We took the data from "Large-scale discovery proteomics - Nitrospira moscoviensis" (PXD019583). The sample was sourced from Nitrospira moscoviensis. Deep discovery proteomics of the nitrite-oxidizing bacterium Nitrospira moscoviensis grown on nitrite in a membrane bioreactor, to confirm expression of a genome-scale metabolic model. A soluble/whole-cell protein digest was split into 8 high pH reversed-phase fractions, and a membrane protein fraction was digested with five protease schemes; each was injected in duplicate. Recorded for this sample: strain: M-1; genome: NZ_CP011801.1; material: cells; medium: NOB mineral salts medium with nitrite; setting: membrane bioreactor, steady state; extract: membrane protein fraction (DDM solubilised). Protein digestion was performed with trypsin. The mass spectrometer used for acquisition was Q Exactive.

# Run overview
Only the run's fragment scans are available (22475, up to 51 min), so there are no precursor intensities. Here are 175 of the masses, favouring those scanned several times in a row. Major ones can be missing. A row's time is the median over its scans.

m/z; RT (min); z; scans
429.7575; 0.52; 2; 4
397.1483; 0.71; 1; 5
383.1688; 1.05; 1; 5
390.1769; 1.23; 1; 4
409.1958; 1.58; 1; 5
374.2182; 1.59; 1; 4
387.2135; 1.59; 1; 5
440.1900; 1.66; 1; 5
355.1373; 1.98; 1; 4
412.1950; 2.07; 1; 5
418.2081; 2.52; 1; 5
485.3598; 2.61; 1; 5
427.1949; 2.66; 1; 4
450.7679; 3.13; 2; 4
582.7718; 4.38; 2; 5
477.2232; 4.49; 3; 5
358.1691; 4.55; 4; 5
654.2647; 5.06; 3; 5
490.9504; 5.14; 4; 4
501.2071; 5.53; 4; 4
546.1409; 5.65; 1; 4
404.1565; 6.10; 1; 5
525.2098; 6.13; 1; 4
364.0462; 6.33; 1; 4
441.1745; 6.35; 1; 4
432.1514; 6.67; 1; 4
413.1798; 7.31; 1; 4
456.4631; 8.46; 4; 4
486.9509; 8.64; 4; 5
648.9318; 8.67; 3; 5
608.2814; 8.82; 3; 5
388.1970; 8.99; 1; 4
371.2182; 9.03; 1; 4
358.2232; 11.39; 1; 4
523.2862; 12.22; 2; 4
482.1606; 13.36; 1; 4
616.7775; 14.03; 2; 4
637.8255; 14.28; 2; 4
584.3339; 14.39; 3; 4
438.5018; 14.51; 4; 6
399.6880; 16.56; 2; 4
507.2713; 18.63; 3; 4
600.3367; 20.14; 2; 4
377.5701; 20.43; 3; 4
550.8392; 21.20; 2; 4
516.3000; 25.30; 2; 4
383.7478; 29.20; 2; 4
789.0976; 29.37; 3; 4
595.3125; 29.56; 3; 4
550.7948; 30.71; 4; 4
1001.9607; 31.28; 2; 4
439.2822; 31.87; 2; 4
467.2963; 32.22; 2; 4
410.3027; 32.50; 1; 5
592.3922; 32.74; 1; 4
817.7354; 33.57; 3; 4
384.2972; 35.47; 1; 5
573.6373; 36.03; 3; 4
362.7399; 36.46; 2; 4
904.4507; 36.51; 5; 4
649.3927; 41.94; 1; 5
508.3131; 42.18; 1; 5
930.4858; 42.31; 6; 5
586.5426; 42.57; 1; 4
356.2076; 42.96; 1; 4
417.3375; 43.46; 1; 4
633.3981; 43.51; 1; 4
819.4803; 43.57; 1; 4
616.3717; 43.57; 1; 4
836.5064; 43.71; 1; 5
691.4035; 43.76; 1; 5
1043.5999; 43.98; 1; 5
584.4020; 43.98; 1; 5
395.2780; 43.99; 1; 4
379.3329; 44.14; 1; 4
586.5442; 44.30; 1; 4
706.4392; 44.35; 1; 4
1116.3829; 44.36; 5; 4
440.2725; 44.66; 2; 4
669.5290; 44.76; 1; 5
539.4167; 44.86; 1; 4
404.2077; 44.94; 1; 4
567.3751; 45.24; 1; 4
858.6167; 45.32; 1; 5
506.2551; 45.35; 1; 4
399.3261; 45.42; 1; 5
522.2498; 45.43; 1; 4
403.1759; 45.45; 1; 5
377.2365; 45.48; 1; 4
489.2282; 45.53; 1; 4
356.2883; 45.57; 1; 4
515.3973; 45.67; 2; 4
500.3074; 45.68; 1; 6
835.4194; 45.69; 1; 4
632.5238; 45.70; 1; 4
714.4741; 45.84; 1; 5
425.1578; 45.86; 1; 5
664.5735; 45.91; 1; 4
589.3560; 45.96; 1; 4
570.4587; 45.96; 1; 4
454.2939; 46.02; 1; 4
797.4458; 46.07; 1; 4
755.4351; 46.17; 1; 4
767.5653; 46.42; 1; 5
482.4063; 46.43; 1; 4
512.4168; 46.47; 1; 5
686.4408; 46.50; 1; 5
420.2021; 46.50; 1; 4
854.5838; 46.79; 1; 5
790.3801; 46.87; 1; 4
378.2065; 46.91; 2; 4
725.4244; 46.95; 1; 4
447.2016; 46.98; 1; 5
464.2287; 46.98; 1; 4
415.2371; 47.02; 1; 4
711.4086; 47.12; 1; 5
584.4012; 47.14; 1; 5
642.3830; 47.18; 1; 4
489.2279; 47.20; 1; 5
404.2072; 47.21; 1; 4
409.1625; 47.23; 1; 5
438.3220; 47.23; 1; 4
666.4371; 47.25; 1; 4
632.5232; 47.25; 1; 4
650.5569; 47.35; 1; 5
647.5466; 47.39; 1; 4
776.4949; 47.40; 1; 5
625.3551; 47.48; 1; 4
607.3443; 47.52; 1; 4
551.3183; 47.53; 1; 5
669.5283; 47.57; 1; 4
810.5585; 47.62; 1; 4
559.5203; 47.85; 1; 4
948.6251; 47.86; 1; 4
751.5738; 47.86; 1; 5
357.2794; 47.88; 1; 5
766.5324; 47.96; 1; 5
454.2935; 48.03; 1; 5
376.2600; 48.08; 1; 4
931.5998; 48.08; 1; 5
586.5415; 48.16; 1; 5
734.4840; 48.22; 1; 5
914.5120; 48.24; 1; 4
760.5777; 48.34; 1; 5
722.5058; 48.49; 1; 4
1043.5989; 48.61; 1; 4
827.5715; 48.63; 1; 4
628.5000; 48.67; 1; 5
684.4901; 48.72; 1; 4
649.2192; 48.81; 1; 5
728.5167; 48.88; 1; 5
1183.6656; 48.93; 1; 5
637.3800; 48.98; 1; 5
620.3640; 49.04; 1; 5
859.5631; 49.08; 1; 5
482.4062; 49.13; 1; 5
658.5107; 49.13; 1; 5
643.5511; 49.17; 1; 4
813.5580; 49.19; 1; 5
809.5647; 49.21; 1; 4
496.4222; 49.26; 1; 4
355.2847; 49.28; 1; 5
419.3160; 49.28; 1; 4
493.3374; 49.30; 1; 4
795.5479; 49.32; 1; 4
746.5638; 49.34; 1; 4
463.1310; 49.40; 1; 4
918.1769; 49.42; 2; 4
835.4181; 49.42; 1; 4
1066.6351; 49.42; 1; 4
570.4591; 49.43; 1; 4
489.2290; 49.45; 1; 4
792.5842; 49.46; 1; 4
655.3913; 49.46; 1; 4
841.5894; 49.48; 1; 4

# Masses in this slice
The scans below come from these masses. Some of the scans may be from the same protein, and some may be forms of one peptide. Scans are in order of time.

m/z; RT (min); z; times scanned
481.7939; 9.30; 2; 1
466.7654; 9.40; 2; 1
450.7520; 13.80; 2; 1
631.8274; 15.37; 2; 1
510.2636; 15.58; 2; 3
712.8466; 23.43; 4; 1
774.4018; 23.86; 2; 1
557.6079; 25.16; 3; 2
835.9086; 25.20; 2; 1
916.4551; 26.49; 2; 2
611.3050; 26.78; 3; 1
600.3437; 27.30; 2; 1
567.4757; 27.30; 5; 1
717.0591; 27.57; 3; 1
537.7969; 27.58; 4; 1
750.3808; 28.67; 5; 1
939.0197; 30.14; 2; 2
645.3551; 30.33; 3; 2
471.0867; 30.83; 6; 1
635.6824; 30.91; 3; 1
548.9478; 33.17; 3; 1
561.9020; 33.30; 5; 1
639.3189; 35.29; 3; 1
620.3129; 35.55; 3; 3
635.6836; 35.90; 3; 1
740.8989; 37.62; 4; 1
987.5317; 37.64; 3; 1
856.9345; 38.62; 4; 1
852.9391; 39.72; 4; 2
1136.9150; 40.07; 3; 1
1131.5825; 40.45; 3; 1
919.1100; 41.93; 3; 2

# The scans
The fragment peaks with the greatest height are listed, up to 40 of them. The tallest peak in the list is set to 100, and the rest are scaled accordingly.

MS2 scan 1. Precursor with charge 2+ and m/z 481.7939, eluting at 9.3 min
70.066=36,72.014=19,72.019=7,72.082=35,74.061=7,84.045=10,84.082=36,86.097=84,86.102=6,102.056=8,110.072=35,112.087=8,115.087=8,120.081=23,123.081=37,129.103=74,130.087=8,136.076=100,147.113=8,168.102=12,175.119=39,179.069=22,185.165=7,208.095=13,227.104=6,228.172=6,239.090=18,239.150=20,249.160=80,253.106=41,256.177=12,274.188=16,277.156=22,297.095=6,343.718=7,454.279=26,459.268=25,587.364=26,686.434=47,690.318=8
Interpreted peaks: 175.119 = y1 | 459.268 = y4 | 587.364 = y5 | 686.434 = y6 | 343.718 = y6^2 | 277.156 = b2 | 249.160 = a2 | 228.172 = internal VK | 72.082 = immonium V | 84.082 = immonium K-NH3 | 86.097 = immonium L/I | 112.087 = immonium R-NH3 | 136.076 = immonium Y
Peptide: YIVKNVAR
Confidence in the match: 95%
From: Glutamine synthetase (glnA, A0A0K2G9R8)

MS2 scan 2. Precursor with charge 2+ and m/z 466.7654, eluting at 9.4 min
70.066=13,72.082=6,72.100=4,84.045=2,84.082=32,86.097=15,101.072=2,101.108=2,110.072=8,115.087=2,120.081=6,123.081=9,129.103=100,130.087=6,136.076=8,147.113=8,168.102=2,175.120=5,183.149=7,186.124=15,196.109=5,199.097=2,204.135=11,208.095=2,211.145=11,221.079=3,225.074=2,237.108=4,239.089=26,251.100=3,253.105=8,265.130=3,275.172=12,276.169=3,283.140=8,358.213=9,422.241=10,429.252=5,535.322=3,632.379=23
Interpreted peaks: 147.113 = y1 | 204.135 = y2 | 275.172 = y3 | 422.241 = y4 | 535.322 = y5 | 632.379 = y6 | 129.103 = y1-H2O | 130.087 = y1-NH3 | 186.124 = y2-H2O | 283.140 = b3-H2O | 358.213 = internal PLF | 429.252 = internal PLFA | 70.066 = immonium P | 84.082 = immonium K-NH3 | 86.097 = immonium L/I | 101.108 = immonium K | 120.081 = immonium F
Peptide: DGKPLFAGK
Confidence in the match: 99%
From: Glutamine synthetase (glnA, A0A0K2G9R8)

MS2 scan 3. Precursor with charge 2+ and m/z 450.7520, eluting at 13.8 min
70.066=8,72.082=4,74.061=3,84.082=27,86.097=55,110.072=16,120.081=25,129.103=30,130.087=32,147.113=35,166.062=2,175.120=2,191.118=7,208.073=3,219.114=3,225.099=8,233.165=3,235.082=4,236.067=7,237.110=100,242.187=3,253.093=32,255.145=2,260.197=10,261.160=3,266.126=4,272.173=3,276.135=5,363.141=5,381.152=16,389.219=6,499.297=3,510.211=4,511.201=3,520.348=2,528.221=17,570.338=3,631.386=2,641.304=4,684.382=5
Interpreted peaks: 147.113 = y1 | 260.197 = y2 | 520.348 = y4 | 253.093 = b2 | 381.152 = b3 | 528.221 = b4 | 641.304 = b5 | 129.103 = y1-H2O | 130.087 = y1-NH3 | 242.187 = y2-H2O | 631.386 = y5-NH3 | 235.082 = b2-H2O | 363.141 = b3-H2O | 510.211 = b4-H2O | 225.099 = a2 | 233.165 = internal FL-CO | 261.160 = internal FL | 266.126 = internal HQ | 276.135 = internal QF | 389.219 = internal QFL | 84.082 = immonium K-NH3 | 86.097 = immonium L/I | 110.072 = immonium H | 120.081 = immonium F
Peptide: DHQFLLK
Confidence in the match: 99%
From: Glutamine synthetase (glnA, A0A0K2G9R8)

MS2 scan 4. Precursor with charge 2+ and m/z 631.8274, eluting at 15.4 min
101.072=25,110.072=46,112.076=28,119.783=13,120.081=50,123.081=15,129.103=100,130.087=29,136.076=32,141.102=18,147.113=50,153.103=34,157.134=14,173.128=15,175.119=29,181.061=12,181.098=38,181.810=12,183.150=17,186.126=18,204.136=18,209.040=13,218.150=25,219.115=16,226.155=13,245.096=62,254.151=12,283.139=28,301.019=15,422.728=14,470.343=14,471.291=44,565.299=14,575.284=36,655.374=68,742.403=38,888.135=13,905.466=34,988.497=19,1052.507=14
Interpreted peaks: 147.113 = y1 | 218.150 = y2 | 471.291 = y4 | 655.374 = y6 | 742.403 = y7 | 905.466 = y8 | 1052.507 = y9 | 575.284 = y10^2 | 129.103 = y1-H2O | 130.087 = y1-NH3 | 183.150 = a2 | 136.076 = immonium Y
Peptide: IPM(ox)YSPSPK(fo)AK
Confidence in the match: 80%
From: Glutamine synthetase (glnA, A0A0K2G9R8), if the peptide is right

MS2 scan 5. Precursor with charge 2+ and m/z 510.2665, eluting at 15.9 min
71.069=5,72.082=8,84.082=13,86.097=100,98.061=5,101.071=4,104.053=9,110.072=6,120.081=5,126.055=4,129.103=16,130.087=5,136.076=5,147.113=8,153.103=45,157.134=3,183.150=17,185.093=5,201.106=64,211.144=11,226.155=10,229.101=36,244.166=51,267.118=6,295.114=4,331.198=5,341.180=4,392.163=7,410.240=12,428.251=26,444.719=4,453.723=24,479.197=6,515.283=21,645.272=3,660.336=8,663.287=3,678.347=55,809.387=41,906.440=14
Interpreted peaks: 147.113 = y1 | 244.166 = y2 | 331.198 = y3 | 428.251 = y4 | 515.283 = y5 | 678.347 = y6 | 809.387 = y7 | 906.440 = y8 | 453.723 = y8^2 | 211.144 = b2 | 129.103 = y1-H2O | 130.087 = y1-NH3 | 226.155 = y2-H2O | 410.240 = y4-H2O | 660.336 = y6-H2O | 444.719 = y8-H2O^2 | 183.150 = a2 | 185.093 = internal SP | 201.106 = internal PM-CO | 229.101 = internal PM | 267.118 = internal MY-CO | 295.114 = internal MY | 392.163 = internal PMY | 479.197 = internal PMYS | 84.082 = immonium K-NH3 | 86.097 = immonium L/I | 104.053 = immonium M | 136.076 = immonium Y
Peptide: IPMYSPSPK
Confidence in the match: 99%
From: Glutamine synthetase (glnA, A0A0K2G9R8)

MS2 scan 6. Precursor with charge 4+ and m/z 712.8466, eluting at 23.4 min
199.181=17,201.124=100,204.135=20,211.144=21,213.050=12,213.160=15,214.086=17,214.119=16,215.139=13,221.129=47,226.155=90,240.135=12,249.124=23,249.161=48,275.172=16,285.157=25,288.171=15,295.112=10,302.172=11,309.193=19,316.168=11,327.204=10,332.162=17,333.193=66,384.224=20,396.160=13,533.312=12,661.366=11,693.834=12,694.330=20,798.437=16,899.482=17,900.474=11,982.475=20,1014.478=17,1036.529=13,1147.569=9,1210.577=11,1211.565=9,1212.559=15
Interpreted peaks: 333.193 = y2 | 533.312 = y4 | 661.366 = y5 | 798.437 = y6 | 899.482 = y7 | 1036.529 = y8 | 1014.478 = y18^2 | 201.124 = b2 | 302.172 = b3 | 316.168 = y2-NH3 | 982.475 = y18-CH4SO^2 | 900.474 = b8-H2O | 396.160 = internal TFM(ox)
Peptide: TVTFM(ox)PKPIFGDNGSGM(ox)HTHQSIWK
Confidence in the match: 90%
From: Glutamine synthetase (glnA, A0A0K2G9R8)

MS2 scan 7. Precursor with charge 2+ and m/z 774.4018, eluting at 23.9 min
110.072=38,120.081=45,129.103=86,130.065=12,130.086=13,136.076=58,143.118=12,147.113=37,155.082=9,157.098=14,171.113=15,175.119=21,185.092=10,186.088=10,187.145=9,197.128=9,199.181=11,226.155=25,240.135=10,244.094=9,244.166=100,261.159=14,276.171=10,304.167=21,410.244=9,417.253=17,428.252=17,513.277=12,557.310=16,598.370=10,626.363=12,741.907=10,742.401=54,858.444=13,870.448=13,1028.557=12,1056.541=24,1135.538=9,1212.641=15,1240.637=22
Against scan 5, the neutral mass is about 528.27 Da heavier. The peaks in common include scan 5's y1, y2 and y4.
Interpreted peaks: 147.113 = y1 | 244.166 = y2 | 428.252 = y4 | 244.094 = b3 | 513.277 = b5 | 626.363 = b6 | 870.448 = b8 | 129.103 = y1-H2O | 130.086 = y1-NH3 | 226.155 = y2-H2O | 410.244 = y4-H2O | 1240.637 = b12-CH4SO | 598.370 = a6 | 742.401 = p-CH4SO^2 | 136.076 = immonium Y
Peptide: (fo)-SAGIRIPM(ox)YSPSPK
Confidence in the match: 90%
From: Glutamine synthetase (glnA, A0A0K2G9R8)

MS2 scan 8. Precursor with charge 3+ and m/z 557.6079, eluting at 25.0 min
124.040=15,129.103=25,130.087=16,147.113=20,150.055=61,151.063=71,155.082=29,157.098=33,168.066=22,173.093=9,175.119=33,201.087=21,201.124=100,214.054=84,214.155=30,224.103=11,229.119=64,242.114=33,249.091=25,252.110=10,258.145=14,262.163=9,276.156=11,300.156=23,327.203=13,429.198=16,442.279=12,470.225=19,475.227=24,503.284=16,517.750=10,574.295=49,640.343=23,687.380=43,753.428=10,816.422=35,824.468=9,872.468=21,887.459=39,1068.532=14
Interpreted peaks: 147.113 = y1 | 276.156 = y2 | 503.284 = y4 | 640.343 = y5 | 753.428 = y6 | 824.468 = y7 | 1068.532 = y9 | 249.091 = b2 | 129.103 = y1-H2O | 130.087 = y1-NH3 | 258.145 = y2-H2O
Peptide: TM(ox)PGSLDEALHNLEK
Confidence in the match: 90%
From: Glutamine synthetase (glnA, A0A0K2G9R8)
Probable second peptide in the scan: DLAEIVNADR (2+), giving 175.119 = y1 | 229.119 = b2 | 300.156 = b3 | 429.198 = b4 | 475.227 = y4 | 574.295 = y5 | 687.380 = y6 | 816.422 = y7 | 887.459 = y8

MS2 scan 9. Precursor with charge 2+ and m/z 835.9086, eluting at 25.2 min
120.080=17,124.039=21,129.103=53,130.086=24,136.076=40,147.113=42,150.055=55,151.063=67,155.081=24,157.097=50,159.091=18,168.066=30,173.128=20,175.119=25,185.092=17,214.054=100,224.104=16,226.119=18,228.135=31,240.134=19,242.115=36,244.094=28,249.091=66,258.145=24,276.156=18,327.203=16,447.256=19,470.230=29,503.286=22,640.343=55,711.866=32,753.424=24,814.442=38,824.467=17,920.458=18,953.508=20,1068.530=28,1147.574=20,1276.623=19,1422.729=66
Same neutral mass as scan 8, at another charge and at about the same time. Recurring here: scan 8's b2, y1, y2, y4, y5, y6, y7 and y9.
Interpreted peaks: 147.113 = y1 | 276.156 = y2 | 503.286 = y4 | 640.343 = y5 | 753.424 = y6 | 824.467 = y7 | 953.508 = y8 | 1068.530 = y9 | 1422.729 = y13 | 711.866 = y13^2 | 249.091 = b2 | 129.103 = y1-H2O | 130.086 = y1-NH3 | 258.145 = y2-H2O | 185.092 = b2-CH4SO | 224.104 = internal PGS-H2O | 242.115 = internal PGS
Peptide: TM(ox)PGSLDEALHNLEK
Confidence in the match: 99%
From: Glutamine synthetase (glnA, A0A0K2G9R8)

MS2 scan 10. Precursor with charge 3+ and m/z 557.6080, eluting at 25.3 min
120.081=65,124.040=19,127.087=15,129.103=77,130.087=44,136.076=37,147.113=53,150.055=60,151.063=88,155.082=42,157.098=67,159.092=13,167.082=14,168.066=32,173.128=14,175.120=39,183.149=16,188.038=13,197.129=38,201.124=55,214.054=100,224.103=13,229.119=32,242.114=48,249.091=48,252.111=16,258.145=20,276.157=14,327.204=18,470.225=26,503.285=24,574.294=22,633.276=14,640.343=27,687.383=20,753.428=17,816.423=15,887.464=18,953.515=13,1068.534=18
Same precursor as scan 8 and at about the same time. Shared peaks include scan 8's b2, y1, y2, y4, y5, y6 and y9.
Interpreted peaks: 147.113 = y1 | 276.157 = y2 | 503.285 = y4 | 640.343 = y5 | 753.428 = y6 | 953.515 = y8 | 1068.534 = y9 | 249.091 = b2 | 129.103 = y1-H2O | 130.087 = y1-NH3 | 258.145 = y2-H2O | 633.276 = b12-NH3^2 | 224.103 = internal PGS-H2O | 242.114 = internal PGS | 470.225 = internal PGSLD
Peptide: TM(ox)PGSLDEALHNLEK
Confidence in the match: 99%
From: Glutamine synthetase (glnA, A0A0K2G9R8)
Probable second peptide in the scan: DLAEIVNADR (2+), giving 175.120 = y1 | 229.119 = b2 | 574.294 = y5 | 687.383 = y6 | 816.423 = y7 | 887.464 = y8

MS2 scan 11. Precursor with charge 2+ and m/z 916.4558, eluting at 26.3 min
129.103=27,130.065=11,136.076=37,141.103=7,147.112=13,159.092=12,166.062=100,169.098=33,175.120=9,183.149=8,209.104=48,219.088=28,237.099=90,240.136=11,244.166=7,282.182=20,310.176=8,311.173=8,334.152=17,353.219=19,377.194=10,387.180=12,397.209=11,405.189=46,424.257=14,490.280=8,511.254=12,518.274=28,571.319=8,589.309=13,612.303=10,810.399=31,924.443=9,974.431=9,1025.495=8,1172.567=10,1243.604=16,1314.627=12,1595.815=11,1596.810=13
Interpreted peaks: 147.112 = y1 | 310.176 = y2 | 397.209 = y3 | 511.254 = y4 | 612.303 = y5 | 810.399 = y7 | 924.443 = y8 | 1025.495 = y9 | 1172.567 = y10 | 1243.604 = y11 | 1314.627 = y12 | 1595.815 = y15 | 166.062 = b1 | 237.099 = b2 | 334.152 = b3 | 405.189 = b4 | 518.274 = b5 | 589.309 = b6 | 129.103 = y1-H2O | 219.088 = b2-H2O | 387.180 = b4-H2O | 209.104 = a2 | 377.194 = a4 | 490.280 = a5 | 141.103 = internal AP-CO | 169.098 = internal AP | 240.136 = internal APA | 282.182 = internal PAL | 353.219 = internal APAL | 424.257 = internal PALAA | 136.076 = immonium Y | 1596.810 = y15 M+1
Peptide: (fo)-HAPALAAFTNPTTNSYK
Confidence in the match: 90%
From: Glutamine synthetase (glnA, A0A0K2G9R8)

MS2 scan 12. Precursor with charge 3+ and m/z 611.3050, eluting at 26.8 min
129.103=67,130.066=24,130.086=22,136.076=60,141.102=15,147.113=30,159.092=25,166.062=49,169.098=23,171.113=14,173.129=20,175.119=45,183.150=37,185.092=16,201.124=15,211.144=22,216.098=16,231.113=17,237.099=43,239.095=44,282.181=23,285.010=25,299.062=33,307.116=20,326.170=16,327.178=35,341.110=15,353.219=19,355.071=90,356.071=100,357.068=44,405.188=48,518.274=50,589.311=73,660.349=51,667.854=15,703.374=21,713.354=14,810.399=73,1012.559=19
Same neutral mass as scan 11, in a different charge state and at about the same time. Recurring here: scan 11's b1, b2, b4, b5, b6, y1 and y7.
Interpreted peaks: 147.113 = y1 | 713.354 = y6 | 810.399 = y7 | 166.062 = b1 | 237.099 = b2 | 405.188 = b4 | 518.274 = b5 | 589.311 = b6 | 660.349 = b7 | 129.103 = y1-H2O | 130.086 = y1-NH3 | 282.181 = internal PAL | 353.219 = internal APAL | 136.076 = immonium Y
Peptide: (fo)-HAPALAAFTNPTTNSYK
Confidence in the match: 90%
From: Glutamine synthetase (glnA, A0A0K2G9R8)

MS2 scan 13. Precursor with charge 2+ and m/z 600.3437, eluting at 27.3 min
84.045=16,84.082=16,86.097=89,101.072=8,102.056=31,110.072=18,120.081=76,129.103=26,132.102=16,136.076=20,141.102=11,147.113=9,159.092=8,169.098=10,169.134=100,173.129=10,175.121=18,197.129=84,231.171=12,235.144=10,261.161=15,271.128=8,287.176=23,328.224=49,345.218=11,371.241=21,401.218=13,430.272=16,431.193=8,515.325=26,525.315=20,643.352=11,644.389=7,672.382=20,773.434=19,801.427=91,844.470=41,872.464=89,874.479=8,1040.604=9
Interpreted peaks: 132.102 = y1 | 231.171 = y2 | 328.224 = y3 | 371.241 = b3 | 525.315 = b5 | 672.382 = b6 | 801.427 = b7 | 401.218 = b7^2 | 872.464 = b8 | 644.389 = a6 | 773.434 = a7 | 844.470 = a8 | 141.102 = internal AP-CO | 169.098 = internal AP | 169.134 = internal PV-CO | 197.129 = internal PV | 431.193 = internal PGFE | 84.045 = immonium E-H2O | 86.097 = immonium L/I | 102.056 = immonium E | 120.081 = immonium F
Peptide: RLTPGFEAPVL
Confidence in the match: 99%
From: Glutamine synthetase (glnA, A0A0K2G9R8)

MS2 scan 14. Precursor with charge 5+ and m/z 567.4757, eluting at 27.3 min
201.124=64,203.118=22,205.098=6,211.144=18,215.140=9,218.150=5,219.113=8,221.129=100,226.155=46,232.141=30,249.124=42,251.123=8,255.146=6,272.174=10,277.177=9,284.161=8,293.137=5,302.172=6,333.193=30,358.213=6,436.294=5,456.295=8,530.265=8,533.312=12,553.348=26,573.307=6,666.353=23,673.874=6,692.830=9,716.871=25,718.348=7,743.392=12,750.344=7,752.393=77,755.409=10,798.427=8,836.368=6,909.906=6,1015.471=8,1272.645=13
Relative to scan 6, this peptide measures about 15.02 Da lighter. Shared peaks include that scan's b2, b3, y2, y4 and y6.
Interpreted peaks: 333.193 = y2 | 533.312 = y4 | 798.427 = y6 | 692.830 = y12^2 | 750.344 = y13^2 | 836.368 = y15^2 | 909.906 = y16^2 | 201.124 = b2 | 302.172 = b3 | 718.348 = y13-CH4SO^2 | 284.161 = b3-H2O | 573.307 = b10-NH3^2 | 358.213 = internal PIF | 436.294 = internal PKPI | 530.265 = internal PIFGD
Peptide: TVTFMPKPIFGDN(deam)GSGM(ox)HTHQSIWK
Confidence in the match: 85%
From: Glutamine synthetase (glnA, A0A0K2G9R8)

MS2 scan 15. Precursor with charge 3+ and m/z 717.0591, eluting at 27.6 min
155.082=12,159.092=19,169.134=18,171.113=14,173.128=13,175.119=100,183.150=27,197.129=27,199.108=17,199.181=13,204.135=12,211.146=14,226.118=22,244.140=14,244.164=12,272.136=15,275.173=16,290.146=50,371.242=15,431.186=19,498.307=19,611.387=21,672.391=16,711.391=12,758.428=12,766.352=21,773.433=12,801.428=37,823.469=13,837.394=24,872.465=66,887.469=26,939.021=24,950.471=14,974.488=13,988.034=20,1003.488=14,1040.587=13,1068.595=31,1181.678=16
Interpreted peaks: 175.119 = y1 | 290.146 = y2 | 371.242 = b3 | 672.391 = b6 | 801.428 = b7 | 872.465 = b8 | 1068.595 = b10 | 1181.678 = b11 | 272.136 = y2-H2O | 766.352 = y6-NH3 | 837.394 = y7-NH3 | 950.471 = y8-NH3 | 988.034 = y18-NH3^2 | 773.433 = a7 | 1040.587 = a10 | 155.082 = internal PG | 169.134 = internal PV-CO | 171.113 = internal TP-CO | 197.129 = internal PV | 199.108 = internal TP | 244.140 = internal SR
Peptide: RLTPGFEAPVLLAYSSRN(deam)R at M+1
Confidence in the match: 85%
From: Glutamine synthetase (glnA, A0A0K2G9R8)

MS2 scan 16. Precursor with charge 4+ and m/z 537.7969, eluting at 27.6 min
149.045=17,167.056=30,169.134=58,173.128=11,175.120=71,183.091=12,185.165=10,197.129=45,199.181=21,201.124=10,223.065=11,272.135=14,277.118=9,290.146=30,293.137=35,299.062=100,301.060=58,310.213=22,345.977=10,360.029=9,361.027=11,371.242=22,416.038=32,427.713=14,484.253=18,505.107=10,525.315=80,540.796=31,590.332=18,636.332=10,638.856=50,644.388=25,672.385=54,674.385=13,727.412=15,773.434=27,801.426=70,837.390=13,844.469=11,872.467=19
Against scan 13, the neutral mass is about 948.49 Da heavier. Recurring here: that scan's b3, b5, b6, b7 and b8.
Interpreted peaks: 175.120 = y1 | 290.146 = y2 | 427.713 = y7^2 | 484.253 = y8^2 | 540.796 = y9^2 | 590.332 = y10^2 | 638.856 = y11^2 | 371.242 = b3 | 525.315 = b5 | 672.385 = b6 | 801.426 = b7 | 872.467 = b8 | 272.135 = y2-H2O | 837.390 = y7-NH3 | 644.388 = a6 | 773.434 = a7 | 844.469 = a8 | 169.134 = internal PV-CO | 197.129 = internal PV | 277.118 = internal FE | 310.213 = internal PVL
Peptide: RLTPGFEAPVLLAYSSRN(deam)R
Confidence in the match: 99%
From: Glutamine synthetase (glnA, A0A0K2G9R8)

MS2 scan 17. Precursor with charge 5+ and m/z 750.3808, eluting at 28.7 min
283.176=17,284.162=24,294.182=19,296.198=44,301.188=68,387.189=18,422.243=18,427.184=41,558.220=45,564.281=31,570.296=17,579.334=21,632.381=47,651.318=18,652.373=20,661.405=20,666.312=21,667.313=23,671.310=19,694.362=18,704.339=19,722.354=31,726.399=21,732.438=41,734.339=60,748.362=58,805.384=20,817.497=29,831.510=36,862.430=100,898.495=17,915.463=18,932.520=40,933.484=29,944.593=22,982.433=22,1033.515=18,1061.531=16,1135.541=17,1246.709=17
Interpreted peaks: 422.243 = y4 | 632.381 = y6 | 817.497 = y8 | 932.520 = y9 | 1246.709 = y11 | 694.362 = y18^3 | 805.384 = b15^2 | 898.495 = y16-NH3^2 | 284.162 = b3-H2O
Peptide: TVTFM(ox)PKPIFGDN(deam)GSGMHTHQSIWKDGKPLFAGK at M+1
Confidence in the match: 35%
Other contenders: TVTFM(ox)PKPIFGDNGSGMHTHQSIWKDGKPLFAGK at M+2 (15%); TVTFMPKPIFGDNGSGM(ox)HTHQSIWKDGKPLFAGK at M+2 (10%)
From: Glutamine synthetase (glnA, A0A0K2G9R8), if the peptide is right

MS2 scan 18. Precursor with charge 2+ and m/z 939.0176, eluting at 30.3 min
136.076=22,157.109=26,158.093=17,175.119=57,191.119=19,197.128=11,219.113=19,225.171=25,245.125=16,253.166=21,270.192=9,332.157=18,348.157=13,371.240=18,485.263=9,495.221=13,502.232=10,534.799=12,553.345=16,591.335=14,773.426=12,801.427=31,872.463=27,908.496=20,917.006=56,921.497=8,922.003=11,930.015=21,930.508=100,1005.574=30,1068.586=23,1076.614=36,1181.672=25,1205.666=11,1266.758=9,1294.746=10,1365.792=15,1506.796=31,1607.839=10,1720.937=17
Against scan 13, the neutral mass is about 677.35 Da heavier. The peaks in common include scan 13's b3, b7 and b8. Moved by the same mass: that scan's y3 to 1005.574 (y9 here).
Interpreted peaks: 175.119 = y1 | 1005.574 = y9 | 1076.614 = y10 | 1205.666 = y11 | 1506.796 = y14 | 1607.839 = y15 | 1720.937 = y16 | 270.192 = b2 | 371.240 = b3 | 801.427 = b7 | 872.463 = b8 | 485.263 = b9^2 | 1068.586 = b10 | 534.799 = b10^2 | 1181.672 = b11 | 591.335 = b11^2 | 1294.746 = b12 | 1365.792 = b13 | 157.109 = y1-H2O | 158.093 = y1-NH3 | 245.125 = y2-NH3 | 332.157 = y3-NH3 | 495.221 = y4-NH3 | 253.166 = b2-NH3 | 1266.758 = a12 | 930.015 = p-H2O^2 | 930.508 = p-NH3^2 | 197.128 = internal PV | 348.157 = internal FEA | 502.232 = internal PGFEA | 136.076 = immonium Y
Peptide: RLTPGFEAPVLLAYSSR
Confidence in the match: 99%
From: Glutamine synthetase (glnA, A0A0K2G9R8)

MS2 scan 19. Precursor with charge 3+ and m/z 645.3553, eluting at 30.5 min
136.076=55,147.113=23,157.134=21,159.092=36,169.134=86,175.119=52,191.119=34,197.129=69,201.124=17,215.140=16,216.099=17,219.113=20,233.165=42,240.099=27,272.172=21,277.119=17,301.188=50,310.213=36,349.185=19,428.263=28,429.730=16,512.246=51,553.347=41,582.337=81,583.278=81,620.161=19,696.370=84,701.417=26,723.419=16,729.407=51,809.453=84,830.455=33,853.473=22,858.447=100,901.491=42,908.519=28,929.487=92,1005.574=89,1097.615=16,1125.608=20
Compared with scan 18, the neutral mass is about 57.02 Da heavier. Shared peaks include scan 18's y1 and y9. Shifted by that mass: that scan's b3 to 428.263, b7 to 858.447, b8 to 929.487, b10 to 1125.608.
Interpreted peaks: 175.119 = y1 | 349.185 = y3 | 512.246 = y4 | 696.370 = y6 | 809.453 = y7 | 908.519 = y8 | 1005.574 = y9 | 428.263 = b3 | 582.337 = b5 | 729.407 = b6 | 858.447 = b7 | 429.730 = b7^2 | 929.487 = b8 | 1125.608 = b10 | 830.455 = a7 | 901.491 = a8 | 1097.615 = a10 | 169.134 = internal PV-CO | 197.129 = internal PV | 215.140 = internal LT | 277.119 = internal FE | 310.213 = internal PVL | 136.076 = immonium Y
Peptide: (cam)-RLTPGFEAPVLLAYSSR
Confidence in the match: 70%
From: Glutamine synthetase (glnA, A0A0K2G9R8), if the peptide is right

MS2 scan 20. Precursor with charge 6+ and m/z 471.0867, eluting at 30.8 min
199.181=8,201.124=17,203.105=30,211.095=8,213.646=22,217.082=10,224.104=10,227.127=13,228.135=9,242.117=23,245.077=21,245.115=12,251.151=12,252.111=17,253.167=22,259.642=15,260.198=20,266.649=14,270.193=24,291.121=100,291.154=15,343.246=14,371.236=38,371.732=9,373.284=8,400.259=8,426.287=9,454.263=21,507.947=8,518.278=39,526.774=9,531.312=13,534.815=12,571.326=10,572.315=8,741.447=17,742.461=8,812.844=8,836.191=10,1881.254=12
Interpreted peaks: 260.198 = y2 | 373.284 = y3 | 507.947 = y12^3 | 270.193 = b2 | 518.278 = b4 | 259.642 = b4^2 | 253.167 = b2-NH3 | 343.246 = a3 | 224.104 = internal PGS-H2O | 242.117 = internal PGS
Peptide: IRTM(ox)PGSLDEALHNLEKDHQFLLK
Confidence in the match: 90%
From: Glutamine synthetase (glnA, A0A0K2G9R8)

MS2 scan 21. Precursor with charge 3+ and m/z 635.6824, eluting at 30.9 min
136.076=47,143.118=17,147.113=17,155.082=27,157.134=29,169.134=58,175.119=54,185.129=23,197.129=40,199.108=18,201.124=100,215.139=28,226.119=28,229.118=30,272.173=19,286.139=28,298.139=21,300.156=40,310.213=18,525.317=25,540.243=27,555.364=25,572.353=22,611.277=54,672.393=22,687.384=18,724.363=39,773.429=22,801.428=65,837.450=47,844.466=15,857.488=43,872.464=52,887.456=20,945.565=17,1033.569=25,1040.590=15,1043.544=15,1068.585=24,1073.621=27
Interpreted peaks: 175.119 = y1 | 540.243 = y4 | 611.277 = y5 | 724.363 = y6 | 837.450 = y7 | 1033.569 = y9 | 525.317 = b5 | 801.428 = b7 | 872.464 = b8 | 1068.585 = b10 | 773.429 = a7 | 844.466 = a8 | 1040.590 = a10 | 298.139 = internal EAP | 310.213 = internal PVL | 136.076 = immonium Y
Peptide: RLTPGFEAPVLLAYS(fo)SR
Confidence in the match: 45%
Other contenders: RLTPGFEAPVLLAYSS(fo)R (45%)
The peaks do not settle the modification site.
From: Glutamine synthetase (glnA, A0A0K2G9R8)

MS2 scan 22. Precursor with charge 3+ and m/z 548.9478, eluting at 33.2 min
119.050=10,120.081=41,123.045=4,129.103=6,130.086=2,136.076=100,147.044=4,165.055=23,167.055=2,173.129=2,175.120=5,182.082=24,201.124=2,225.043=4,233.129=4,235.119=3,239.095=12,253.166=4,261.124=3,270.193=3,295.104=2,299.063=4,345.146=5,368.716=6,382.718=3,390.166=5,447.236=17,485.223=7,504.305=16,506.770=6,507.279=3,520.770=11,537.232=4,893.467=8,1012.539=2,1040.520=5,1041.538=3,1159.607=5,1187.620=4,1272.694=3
Interpreted peaks: 182.082 = y1 | 345.146 = y2 | 270.193 = b2 | 504.305 = b4 | 382.718 = b6^2 | 893.467 = b7 | 447.236 = b7^2 | 520.770 = b8^2 | 253.166 = b2-NH3 | 175.120 = b3-H2O^2 | 233.129 = internal PY-CO | 235.119 = internal PH | 261.124 = internal PY | 390.166 = internal PYE | 120.081 = immonium F | 136.076 = immonium Y
Peptide: LRPHPYEFFLYY
Confidence in the match: 99%
From: Glutamine synthetase (glnA, A0A0K2G9R8)

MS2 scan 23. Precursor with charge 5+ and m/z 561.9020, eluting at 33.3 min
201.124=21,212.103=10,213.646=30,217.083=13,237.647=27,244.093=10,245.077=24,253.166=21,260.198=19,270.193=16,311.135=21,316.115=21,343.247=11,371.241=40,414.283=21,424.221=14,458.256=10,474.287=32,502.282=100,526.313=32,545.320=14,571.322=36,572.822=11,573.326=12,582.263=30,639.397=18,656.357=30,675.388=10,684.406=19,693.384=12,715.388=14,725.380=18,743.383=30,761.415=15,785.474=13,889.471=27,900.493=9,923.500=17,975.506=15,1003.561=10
Relative to scan 20, this peptide measures about 16.00 Da lighter. Recurring here: that scan's b2 and y2. Moved by the same mass: scan 20's b4 to 502.282.
Interpreted peaks: 260.198 = y2 | 785.474 = y6 | 900.493 = y7 | 761.415 = y12^2 | 975.506 = y16^2 | 270.193 = b2 | 371.241 = b3 | 502.282 = b4 | 656.357 = b6 | 743.383 = b7 | 253.166 = b2-NH3 | 725.380 = b7-H2O | 343.247 = a3 | 474.287 = a4 | 715.388 = a7 | 316.115 = internal DEA
Peptide: IRTMPGSLDEALHNLEKDHQFLLK
Confidence in the match: 90%
From: Glutamine synthetase (glnA, A0A0K2G9R8)

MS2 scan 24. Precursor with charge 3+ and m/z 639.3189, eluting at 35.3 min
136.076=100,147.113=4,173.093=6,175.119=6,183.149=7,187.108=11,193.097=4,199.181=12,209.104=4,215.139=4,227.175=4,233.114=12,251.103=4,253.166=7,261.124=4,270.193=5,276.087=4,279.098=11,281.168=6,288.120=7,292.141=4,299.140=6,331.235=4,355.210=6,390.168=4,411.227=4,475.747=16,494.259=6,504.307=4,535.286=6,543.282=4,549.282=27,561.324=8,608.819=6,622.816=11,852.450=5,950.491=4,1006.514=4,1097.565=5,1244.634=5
Interpreted peaks: 233.114 = y2 | 270.193 = b2 | 561.324 = b4 | 281.168 = b4^2 | 411.227 = b6^2 | 950.491 = b7 | 475.747 = b7^2 | 1097.565 = b8 | 549.282 = b8^2 | 1244.634 = b9 | 622.816 = b9^2 | 253.166 = b2-NH3 | 175.119 = b3-H2O^2 | 251.103 = internal YD-CO | 261.124 = internal PY | 279.098 = internal YD | 292.141 = internal PH(cam) | 390.168 = internal PYE | 136.076 = immonium Y
Peptide: LRPH(cam)PYEFFLYYDV
Confidence in the match: 35%
From: Glutamine synthetase (glnA, A0A0K2G9R8), if the peptide is right

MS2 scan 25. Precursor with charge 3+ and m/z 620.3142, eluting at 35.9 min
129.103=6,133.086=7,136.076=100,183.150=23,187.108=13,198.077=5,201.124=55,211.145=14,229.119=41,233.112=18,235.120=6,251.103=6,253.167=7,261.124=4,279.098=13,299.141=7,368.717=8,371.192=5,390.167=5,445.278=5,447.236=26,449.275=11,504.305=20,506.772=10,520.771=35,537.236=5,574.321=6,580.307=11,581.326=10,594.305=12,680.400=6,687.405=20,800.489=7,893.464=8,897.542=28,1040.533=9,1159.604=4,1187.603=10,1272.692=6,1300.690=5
Relative to scan 22, this peptide measures about 214.10 Da heavier. Recurring here: scan 22's b4, b7, b7^2 and b8^2.
Interpreted peaks: 233.112 = y2 | 504.305 = b4 | 893.464 = b7 | 447.236 = b7^2 | 1040.533 = b8 | 520.771 = b8^2 | 1187.603 = b9 | 594.305 = b9^2 | 1300.690 = b10 | 253.167 = b2-NH3 | 1159.604 = a9 | 1272.692 = a10 | 235.120 = internal PH | 251.103 = internal YD-CO | 261.124 = internal PY | 279.098 = internal YD | 390.167 = internal PYE | 537.236 = internal PYEF | 136.076 = immonium Y
Peptide: LRPHPYEFFLYYDV
Confidence in the match: 90%
From: Glutamine synthetase (glnA, A0A0K2G9R8)
Probable second peptide in the scan: DLLPILEQVAK (2+), giving 229.119 = b2 | 445.278 = y4 | 574.321 = y5 | 687.405 = y6 | 800.489 = y7 | 897.542 = y8

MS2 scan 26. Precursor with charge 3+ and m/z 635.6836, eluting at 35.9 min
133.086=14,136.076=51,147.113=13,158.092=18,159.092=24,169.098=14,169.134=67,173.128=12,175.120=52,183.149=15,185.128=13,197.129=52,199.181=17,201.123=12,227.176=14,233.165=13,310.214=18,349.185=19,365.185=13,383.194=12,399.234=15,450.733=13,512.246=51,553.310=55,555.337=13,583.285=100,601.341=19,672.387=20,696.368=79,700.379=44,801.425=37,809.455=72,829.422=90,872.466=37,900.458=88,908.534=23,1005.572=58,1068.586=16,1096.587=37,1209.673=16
Relative to scan 18, this peptide measures about 28.01 Da heavier. Shared peaks include that scan's y1 and y9. Moved by the same mass: that scan's b7 to 829.422, b8 to 900.458, b10 to 1096.587, b11 to 1209.673.
Interpreted peaks: 175.120 = y1 | 349.185 = y3 | 512.246 = y4 | 583.285 = y5 | 696.368 = y6 | 809.455 = y7 | 908.534 = y8 | 1005.572 = y9 | 399.234 = b3 | 553.310 = b5 | 700.379 = b6 | 829.422 = b7 | 900.458 = b8 | 450.733 = b8^2 | 1096.587 = b10 | 1209.673 = b11 | 158.092 = y1-NH3 | 672.387 = a6 | 801.425 = a7 | 872.466 = a8 | 1068.586 = a10 | 169.098 = internal AP | 169.134 = internal PV-CO | 185.128 = internal LA | 197.129 = internal PV | 199.181 = internal LL-CO | 227.176 = internal LL | 310.214 = internal PVL | 136.076 = immonium Y
Peptide: (fo)-RLTPGFEAPVLLAYSSR
Confidence in the match: 85%
From: Glutamine synthetase (glnA, A0A0K2G9R8)

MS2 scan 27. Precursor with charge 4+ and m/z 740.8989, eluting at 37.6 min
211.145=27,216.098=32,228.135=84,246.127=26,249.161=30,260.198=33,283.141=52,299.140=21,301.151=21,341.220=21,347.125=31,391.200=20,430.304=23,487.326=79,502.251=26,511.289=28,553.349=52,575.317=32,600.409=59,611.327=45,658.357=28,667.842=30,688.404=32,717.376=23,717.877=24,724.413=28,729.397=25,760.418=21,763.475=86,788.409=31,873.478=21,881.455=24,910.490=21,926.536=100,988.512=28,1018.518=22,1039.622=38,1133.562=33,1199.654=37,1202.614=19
Interpreted peaks: 260.198 = y2 | 430.304 = y4 | 487.326 = y5 | 600.409 = y6 | 763.475 = y7 | 926.536 = y8 | 1039.622 = y9 | 1199.654 = y10 | 301.151 = b3 | 511.289 = b5 | 658.357 = b6 | 729.397 = b7 | 667.842 = b13^2 | 717.376 = b14^2 | 283.141 = b3-H2O | 211.145 = internal PL | 216.098 = internal SQ | 341.220 = internal IGGI | 391.200 = internal YAGV | 717.877 = b14^2 M+1
Peptide: DGKPLFAGKEYAGVSQLC(cam)LYYIGGILK
Confidence in the match: 99%
From: Glutamine synthetase (glnA, A0A0K2G9R8)
Probable second peptide in the scan: AVGAPLQADDLEQWIGELHR (3+), giving 228.135 = b3 | 611.327 = y5 | 724.413 = y6 | 910.490 = y7

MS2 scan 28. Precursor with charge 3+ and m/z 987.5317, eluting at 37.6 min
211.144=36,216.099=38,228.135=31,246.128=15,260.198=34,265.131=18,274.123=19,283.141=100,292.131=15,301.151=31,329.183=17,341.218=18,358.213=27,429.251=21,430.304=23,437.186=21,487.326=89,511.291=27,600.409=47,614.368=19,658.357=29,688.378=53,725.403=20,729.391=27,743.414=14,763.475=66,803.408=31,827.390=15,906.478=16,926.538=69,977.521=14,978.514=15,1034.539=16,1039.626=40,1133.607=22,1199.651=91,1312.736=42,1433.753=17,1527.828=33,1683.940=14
Same neutral mass as scan 27, in a different charge state and at about the same time. Shared peaks include that scan's y2, y4, y5, y6, y7, y8, y9 and y10.
Interpreted peaks: 260.198 = y2 | 430.304 = y4 | 487.326 = y5 | 600.409 = y6 | 763.475 = y7 | 926.538 = y8 | 1039.626 = y9 | 1199.651 = y10 | 1312.736 = y11 | 1527.828 = y13 | 301.151 = b3 | 511.291 = b5 | 658.357 = b6 | 729.391 = b7 | 1433.753 = b14 | 283.141 = b3-H2O | 211.144 = internal PL | 216.099 = internal SQ | 228.135 = internal AGV | 246.128 = internal LC(cam)-CO | 274.123 = internal LC(cam) | 292.131 = internal YAG | 329.183 = internal SQL | 341.218 = internal IGGI | 358.213 = internal PLF | 429.251 = internal PLFA | 437.186 = internal C(cam)LY | 614.368 = internal PLFAGK
Peptide: DGKPLFAGKEYAGVSQLC(cam)LYYIGGILK
Confidence in the match: 99%
From: Glutamine synthetase (glnA, A0A0K2G9R8)

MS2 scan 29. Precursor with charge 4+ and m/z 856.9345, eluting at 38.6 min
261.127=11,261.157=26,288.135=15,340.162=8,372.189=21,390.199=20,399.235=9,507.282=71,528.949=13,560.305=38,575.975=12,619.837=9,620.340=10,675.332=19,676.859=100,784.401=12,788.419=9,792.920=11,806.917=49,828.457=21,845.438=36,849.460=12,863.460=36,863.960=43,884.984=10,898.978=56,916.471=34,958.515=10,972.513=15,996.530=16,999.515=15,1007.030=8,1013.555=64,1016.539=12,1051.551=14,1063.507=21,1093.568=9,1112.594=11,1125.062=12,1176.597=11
Interpreted peaks: 261.157 = y2 | 390.199 = y3 | 560.305 = y5 | 675.332 = y6 | 788.419 = y7 | 845.438 = y8 | 916.471 = y9 | 1063.507 = y10 | 1176.597 = y11 | 399.235 = b3 | 1013.555 = b8 | 507.282 = b8^2 | 619.837 = b11^2 | 676.859 = b12^2 | 806.917 = b14^2 | 863.460 = b15^2 | 575.975 = b15^3 | 898.978 = b16^2 | 972.513 = b17^2 | 1051.551 = b19^2 | 1125.062 = b20^2 | 372.189 = y3-H2O | 999.515 = y10-CH4SO | 1112.594 = y11-CH4SO | 996.530 = b8-NH3 | 1007.030 = b18-H2O^2 | 261.127 = internal M(ox)L | 340.162 = internal PGAN | 620.340 = b11^2 M+1 | 863.960 = b15^2 M+1
Peptide: RIEVRFPDPGANPYLAFSAM(ox)LM(ox)AGLDGIENK
Confidence in the match: 99%
From: Glutamine synthetase (glnA, A0A0K2G9R8)

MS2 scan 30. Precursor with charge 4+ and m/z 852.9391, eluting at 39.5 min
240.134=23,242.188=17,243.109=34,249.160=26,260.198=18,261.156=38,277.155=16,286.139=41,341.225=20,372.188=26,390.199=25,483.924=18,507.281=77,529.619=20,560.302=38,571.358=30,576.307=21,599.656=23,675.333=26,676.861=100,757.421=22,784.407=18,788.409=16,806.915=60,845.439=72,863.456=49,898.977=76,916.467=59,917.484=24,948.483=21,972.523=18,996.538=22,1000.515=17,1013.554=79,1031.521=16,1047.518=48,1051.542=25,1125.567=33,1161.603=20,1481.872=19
Relative to scan 29, this peptide measures about 15.98 Da lighter. Shared peaks include that scan's b19^2, y2, y3, y5, y6, y7, y8 and y9. Shifted by that mass: scan 29's y10 to 1047.518.
Interpreted peaks: 261.156 = y2 | 390.199 = y3 | 560.302 = y5 | 675.333 = y6 | 788.409 = y7 | 845.439 = y8 | 916.467 = y9 | 1047.518 = y10 | 1013.554 = b8 | 507.281 = b8^2 | 676.861 = b12^2 | 483.924 = b13^3 | 806.915 = b14^2 | 863.456 = b15^2 | 898.977 = b16^2 | 599.656 = b16^3 | 972.523 = b17^2 | 1051.542 = b19^2 | 372.188 = y3-H2O | 996.538 = b8-NH3 | 243.109 = internal GAN | 249.160 = internal YL-CO | 277.155 = internal YL | 286.139 = internal GLD
Peptide: RIEVRFPDPGANPYLAFSAM(ox)LMAGLDGIENK
Confidence in the match: 95%
From: Glutamine synthetase (glnA, A0A0K2G9R8)

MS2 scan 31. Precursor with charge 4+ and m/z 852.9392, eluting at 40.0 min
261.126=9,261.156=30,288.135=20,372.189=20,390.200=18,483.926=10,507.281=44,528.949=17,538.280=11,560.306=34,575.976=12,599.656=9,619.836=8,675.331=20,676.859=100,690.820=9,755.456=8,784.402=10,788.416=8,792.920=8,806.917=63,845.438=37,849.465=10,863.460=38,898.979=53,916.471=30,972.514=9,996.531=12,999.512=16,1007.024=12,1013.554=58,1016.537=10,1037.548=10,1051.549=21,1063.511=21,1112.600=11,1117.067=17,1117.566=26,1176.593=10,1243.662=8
Same precursor as scan 30. A modification may sit on another residue here, which would move the fragments between the two sites. Recurring here: scan 30's b19^2, y2, y3, y5, y6, y7, y8 and y9.
Interpreted peaks: 261.156 = y2 | 390.200 = y3 | 560.306 = y5 | 675.331 = y6 | 788.416 = y7 | 845.438 = y8 | 916.471 = y9 | 1063.511 = y10 | 1176.593 = y11 | 1013.554 = b8 | 507.281 = b8^2 | 619.836 = b11^2 | 676.859 = b12^2 | 483.926 = b13^3 | 806.917 = b14^2 | 538.280 = b14^3 | 863.460 = b15^2 | 575.976 = b15^3 | 898.979 = b16^2 | 599.656 = b16^3 | 972.514 = b17^2 | 1051.549 = b19^2 | 1117.067 = b20^2 | 372.189 = y3-H2O | 999.512 = y10-CH4SO | 1112.600 = y11-CH4SO | 996.531 = b8-NH3 | 1007.024 = b18-H2O^2 | 261.126 = internal PY | 1117.566 = b20^2 M+1
Peptide: RIEVRFPDPGANPYLAFSAMLM(ox)AGLDGIENK
Confidence in the match: 99%
From: Glutamine synthetase (glnA, A0A0K2G9R8)

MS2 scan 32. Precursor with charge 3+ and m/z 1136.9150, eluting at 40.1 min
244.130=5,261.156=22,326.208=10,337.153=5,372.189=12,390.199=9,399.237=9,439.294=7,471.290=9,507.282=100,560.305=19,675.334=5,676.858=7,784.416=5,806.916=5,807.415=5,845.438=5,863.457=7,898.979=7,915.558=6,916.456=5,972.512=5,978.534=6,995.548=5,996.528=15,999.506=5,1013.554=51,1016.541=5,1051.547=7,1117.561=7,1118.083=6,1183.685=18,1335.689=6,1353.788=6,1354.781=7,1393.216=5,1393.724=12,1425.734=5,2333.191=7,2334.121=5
The same neutral mass as scan 30, at another charge. A modification may sit on another residue here, which would move the fragments between the two sites. Shared peaks include scan 30's b16^2, b17^2, b19^2, y2, y3, y5, y6 and y8.
Interpreted peaks: 261.156 = y2 | 390.199 = y3 | 560.305 = y5 | 675.334 = y6 | 845.438 = y8 | 399.237 = b3 | 1013.554 = b8 | 507.282 = b8^2 | 676.858 = b12^2 | 806.916 = b14^2 | 863.457 = b15^2 | 898.979 = b16^2 | 972.512 = b17^2 | 1051.547 = b19^2 | 244.130 = y2-NH3 | 372.189 = y3-H2O | 999.506 = y10-CH4SO | 995.548 = b8-H2O | 996.528 = b8-NH3 | 1335.689 = b12-NH3 | 807.415 = b14^2 M+1
Peptide: RIEVRFPDPGANPYLAFSAMLM(ox)AGLDGIENK
Confidence in the match: 50%
Other contenders: RIEVRFPDPGANPYLAFSAM(ox)LMAGLDGIENK (40%)
The peaks do not settle the modification site.
From: Glutamine synthetase (glnA, A0A0K2G9R8)

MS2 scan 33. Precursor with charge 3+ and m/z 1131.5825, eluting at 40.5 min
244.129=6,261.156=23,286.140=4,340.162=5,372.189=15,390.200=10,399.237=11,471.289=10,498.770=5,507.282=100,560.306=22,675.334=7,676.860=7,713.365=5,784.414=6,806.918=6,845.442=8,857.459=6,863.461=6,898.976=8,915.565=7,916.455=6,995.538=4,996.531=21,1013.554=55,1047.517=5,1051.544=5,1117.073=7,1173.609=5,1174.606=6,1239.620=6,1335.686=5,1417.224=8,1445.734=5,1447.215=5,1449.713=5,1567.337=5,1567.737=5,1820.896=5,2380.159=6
Relative to scan 30, the neutral mass is about 16.00 Da lighter. Shared peaks include that scan's b16^2, b19^2, y2, y3, y5, y6, y8 and y10.
Interpreted peaks: 261.156 = y2 | 390.200 = y3 | 560.306 = y5 | 675.334 = y6 | 845.442 = y8 | 1047.517 = y10 | 1449.713 = y14 | 2380.159 = y23 | 399.237 = b3 | 1013.554 = b8 | 507.282 = b8^2 | 676.860 = b12^2 | 806.918 = b14^2 | 863.461 = b15^2 | 898.976 = b16^2 | 1051.544 = b19^2 | 1117.073 = b20^2 | 1173.609 = b21^2 | 1417.224 = b26^2 | 1445.734 = b27^2 | 244.129 = y2-NH3 | 372.189 = y3-H2O | 995.538 = b8-H2O | 996.531 = b8-NH3 | 498.770 = b8-NH3^2 | 1335.686 = b12-NH3 | 286.140 = internal GLD | 340.162 = internal PGAN
Peptide: RIEVRFPDPGANPYLAFSAMLMAGLDGIENK
Confidence in the match: 99%
From: Glutamine synthetase (glnA, A0A0K2G9R8)

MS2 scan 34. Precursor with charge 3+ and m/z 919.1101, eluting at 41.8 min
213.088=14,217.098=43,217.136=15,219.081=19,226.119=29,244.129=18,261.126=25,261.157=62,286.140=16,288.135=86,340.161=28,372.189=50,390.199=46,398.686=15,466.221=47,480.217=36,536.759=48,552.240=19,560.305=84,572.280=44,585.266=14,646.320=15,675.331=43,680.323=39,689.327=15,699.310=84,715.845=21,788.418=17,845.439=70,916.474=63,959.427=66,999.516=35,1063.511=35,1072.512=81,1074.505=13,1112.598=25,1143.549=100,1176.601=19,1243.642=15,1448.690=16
Relative to scan 30, this peptide measures about 653.42 Da lighter. The peaks in common include scan 30's y2, y3, y5, y6, y7, y8 and y9.
Interpreted peaks: 261.157 = y2 | 390.199 = y3 | 560.305 = y5 | 675.331 = y6 | 788.418 = y7 | 845.439 = y8 | 916.474 = y9 | 1063.511 = y10 | 1176.601 = y11 | 585.266 = b6 | 699.310 = b7 | 959.427 = b9 | 1072.512 = b10 | 1143.549 = b11 | 1448.690 = b14 | 244.129 = y2-NH3 | 372.189 = y3-H2O | 999.516 = y10-CH4SO | 1112.598 = y11-CH4SO | 1243.642 = y12-CH4SO | 217.136 = a2 | 213.088 = internal PD | 219.081 = internal M(ox)A | 226.119 = internal PGA | 261.126 = internal PY | 286.140 = internal GLD | 340.161 = internal PGAN | 552.240 = internal PDPGAN
Peptide: FPDPGANPYLAFSAMLM(ox)AGLDGIENK
Confidence in the match: 75%
Other contenders: PFDPGANPYLAFSAMLM(ox)AGLDGIENK (25%)
These differ by one swap of neighbours.
From: Glutamine synthetase (glnA, A0A0K2G9R8), if the peptide is right

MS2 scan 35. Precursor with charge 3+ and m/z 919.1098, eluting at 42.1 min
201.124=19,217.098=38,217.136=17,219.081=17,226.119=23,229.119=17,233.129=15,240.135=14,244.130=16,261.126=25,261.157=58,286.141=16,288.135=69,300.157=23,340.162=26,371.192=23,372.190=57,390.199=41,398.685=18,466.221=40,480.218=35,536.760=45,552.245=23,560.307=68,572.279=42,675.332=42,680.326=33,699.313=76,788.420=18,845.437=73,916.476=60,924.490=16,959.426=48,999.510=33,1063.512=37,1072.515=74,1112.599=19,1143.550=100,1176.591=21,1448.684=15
Against scan 30, the neutral mass is about 653.42 Da lighter. Recurring here: that scan's y2, y3, y5, y6, y7, y8 and y9.
Interpreted peaks: 261.157 = y2 | 390.199 = y3 | 560.307 = y5 | 675.332 = y6 | 788.420 = y7 | 845.437 = y8 | 916.476 = y9 | 1063.512 = y10 | 1176.591 = y11 | 699.313 = b7 | 959.426 = b9 | 1072.515 = b10 | 1143.550 = b11 | 1448.684 = b14 | 244.130 = y2-NH3 | 372.190 = y3-H2O | 999.510 = y10-CH4SO | 1112.599 = y11-CH4SO | 217.136 = a2 | 201.124 = internal LD-CO | 219.081 = internal M(ox)A | 226.119 = internal PGA | 229.119 = internal LD | 233.129 = internal PY-CO | 261.126 = internal PY | 286.141 = internal GLD | 300.157 = internal GIE | 340.162 = internal PGAN | 552.245 = internal PDPGAN
Peptide: FPDPGANPYLAFSAMLM(ox)AGLDGIENK
Confidence in the match: 90%
Other contenders: PFDPGANPYLAFSAMLM(ox)AGLDGIENK (5%)
These differ by one swap of neighbours.
From: Glutamine synthetase (glnA, A0A0K2G9R8)

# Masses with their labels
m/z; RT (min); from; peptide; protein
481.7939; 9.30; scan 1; YIVKNVAR; glnA
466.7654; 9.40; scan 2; DGKPLFAGK; glnA
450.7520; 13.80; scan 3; DHQFLLK; glnA
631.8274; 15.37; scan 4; IPM(ox)YSPSPK(fo)AK (uncertain); glnA, if the peptide is right
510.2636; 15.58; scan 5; IPMYSPSPK; glnA
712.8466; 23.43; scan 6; TVTFM(ox)PKPIFGDNGSGM(ox)HTHQSIWK; glnA
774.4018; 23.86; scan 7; (fo)-SAGIRIPM(ox)YSPSPK; glnA
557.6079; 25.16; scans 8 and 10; TM(ox)PGSLDEALHNLEK; glnA
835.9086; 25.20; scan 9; TM(ox)PGSLDEALHNLEK; glnA
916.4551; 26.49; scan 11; (fo)-HAPALAAFTNPTTNSYK; glnA
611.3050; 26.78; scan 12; (fo)-HAPALAAFTNPTTNSYK; glnA
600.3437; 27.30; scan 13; RLTPGFEAPVL; glnA
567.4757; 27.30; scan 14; TVTFMPKPIFGDN(deam)GSGM(ox)HTHQSIWK; glnA
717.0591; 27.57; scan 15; RLTPGFEAPVLLAYSSRN(deam)R at M+1; glnA
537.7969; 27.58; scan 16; RLTPGFEAPVLLAYSSRN(deam)R; glnA
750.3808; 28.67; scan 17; TVTFM(ox)PKPIFGDN(deam)GSGMHTHQSIWKDGKPLFAGK at M+1 (only a guess); glnA, if the peptide is right
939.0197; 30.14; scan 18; RLTPGFEAPVLLAYSSR; glnA
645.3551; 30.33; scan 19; (cam)-RLTPGFEAPVLLAYSSR (uncertain); glnA, if the peptide is right
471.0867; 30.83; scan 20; IRTM(ox)PGSLDEALHNLEKDHQFLLK; glnA
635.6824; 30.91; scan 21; RLTPGFEAPVLLAYS(fo)SR (site uncertain); glnA
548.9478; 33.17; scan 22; LRPHPYEFFLYY; glnA
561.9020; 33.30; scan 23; IRTMPGSLDEALHNLEKDHQFLLK; glnA
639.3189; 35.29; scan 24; LRPH(cam)PYEFFLYYDV (only a guess); glnA, if the peptide is right
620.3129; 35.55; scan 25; LRPHPYEFFLYYDV; glnA
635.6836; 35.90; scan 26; (fo)-RLTPGFEAPVLLAYSSR; glnA
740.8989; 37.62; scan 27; DGKPLFAGKEYAGVSQLC(cam)LYYIGGILK; glnA
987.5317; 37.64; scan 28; DGKPLFAGKEYAGVSQLC(cam)LYYIGGILK; glnA
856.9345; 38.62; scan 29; RIEVRFPDPGANPYLAFSAM(ox)LM(ox)AGLDGIENK; glnA
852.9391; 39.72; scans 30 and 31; RIEVRFPDPGANPYLAFSAMLM(ox)AGLDGIENK; glnA
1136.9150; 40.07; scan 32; RIEVRFPDPGANPYLAFSAMLM(ox)AGLDGIENK (site uncertain); glnA
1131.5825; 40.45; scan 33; RIEVRFPDPGANPYLAFSAMLMAGLDGIENK; glnA
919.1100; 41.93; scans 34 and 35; FPDPGANPYLAFSAMLM(ox)AGLDGIENK; glnA

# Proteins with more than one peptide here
- Scans 1, 2, 3, 5, 6, 7, 8, 9, 10, 11, 12, 13, 14, 15, 16, 18, 20, 21, 22, 23, 25, 26, 27, 28, 29, 30, 31, 32, 33 and 35: 17 peptides of Glutamine synthetase (glnA, A0A0K2G9R8). These scans cover residues 239-246, 251-352, 355-385, 407-430 and 456-469 of its 469 residues. Scans 4, 17, 19, 24 and 34 may belong here too.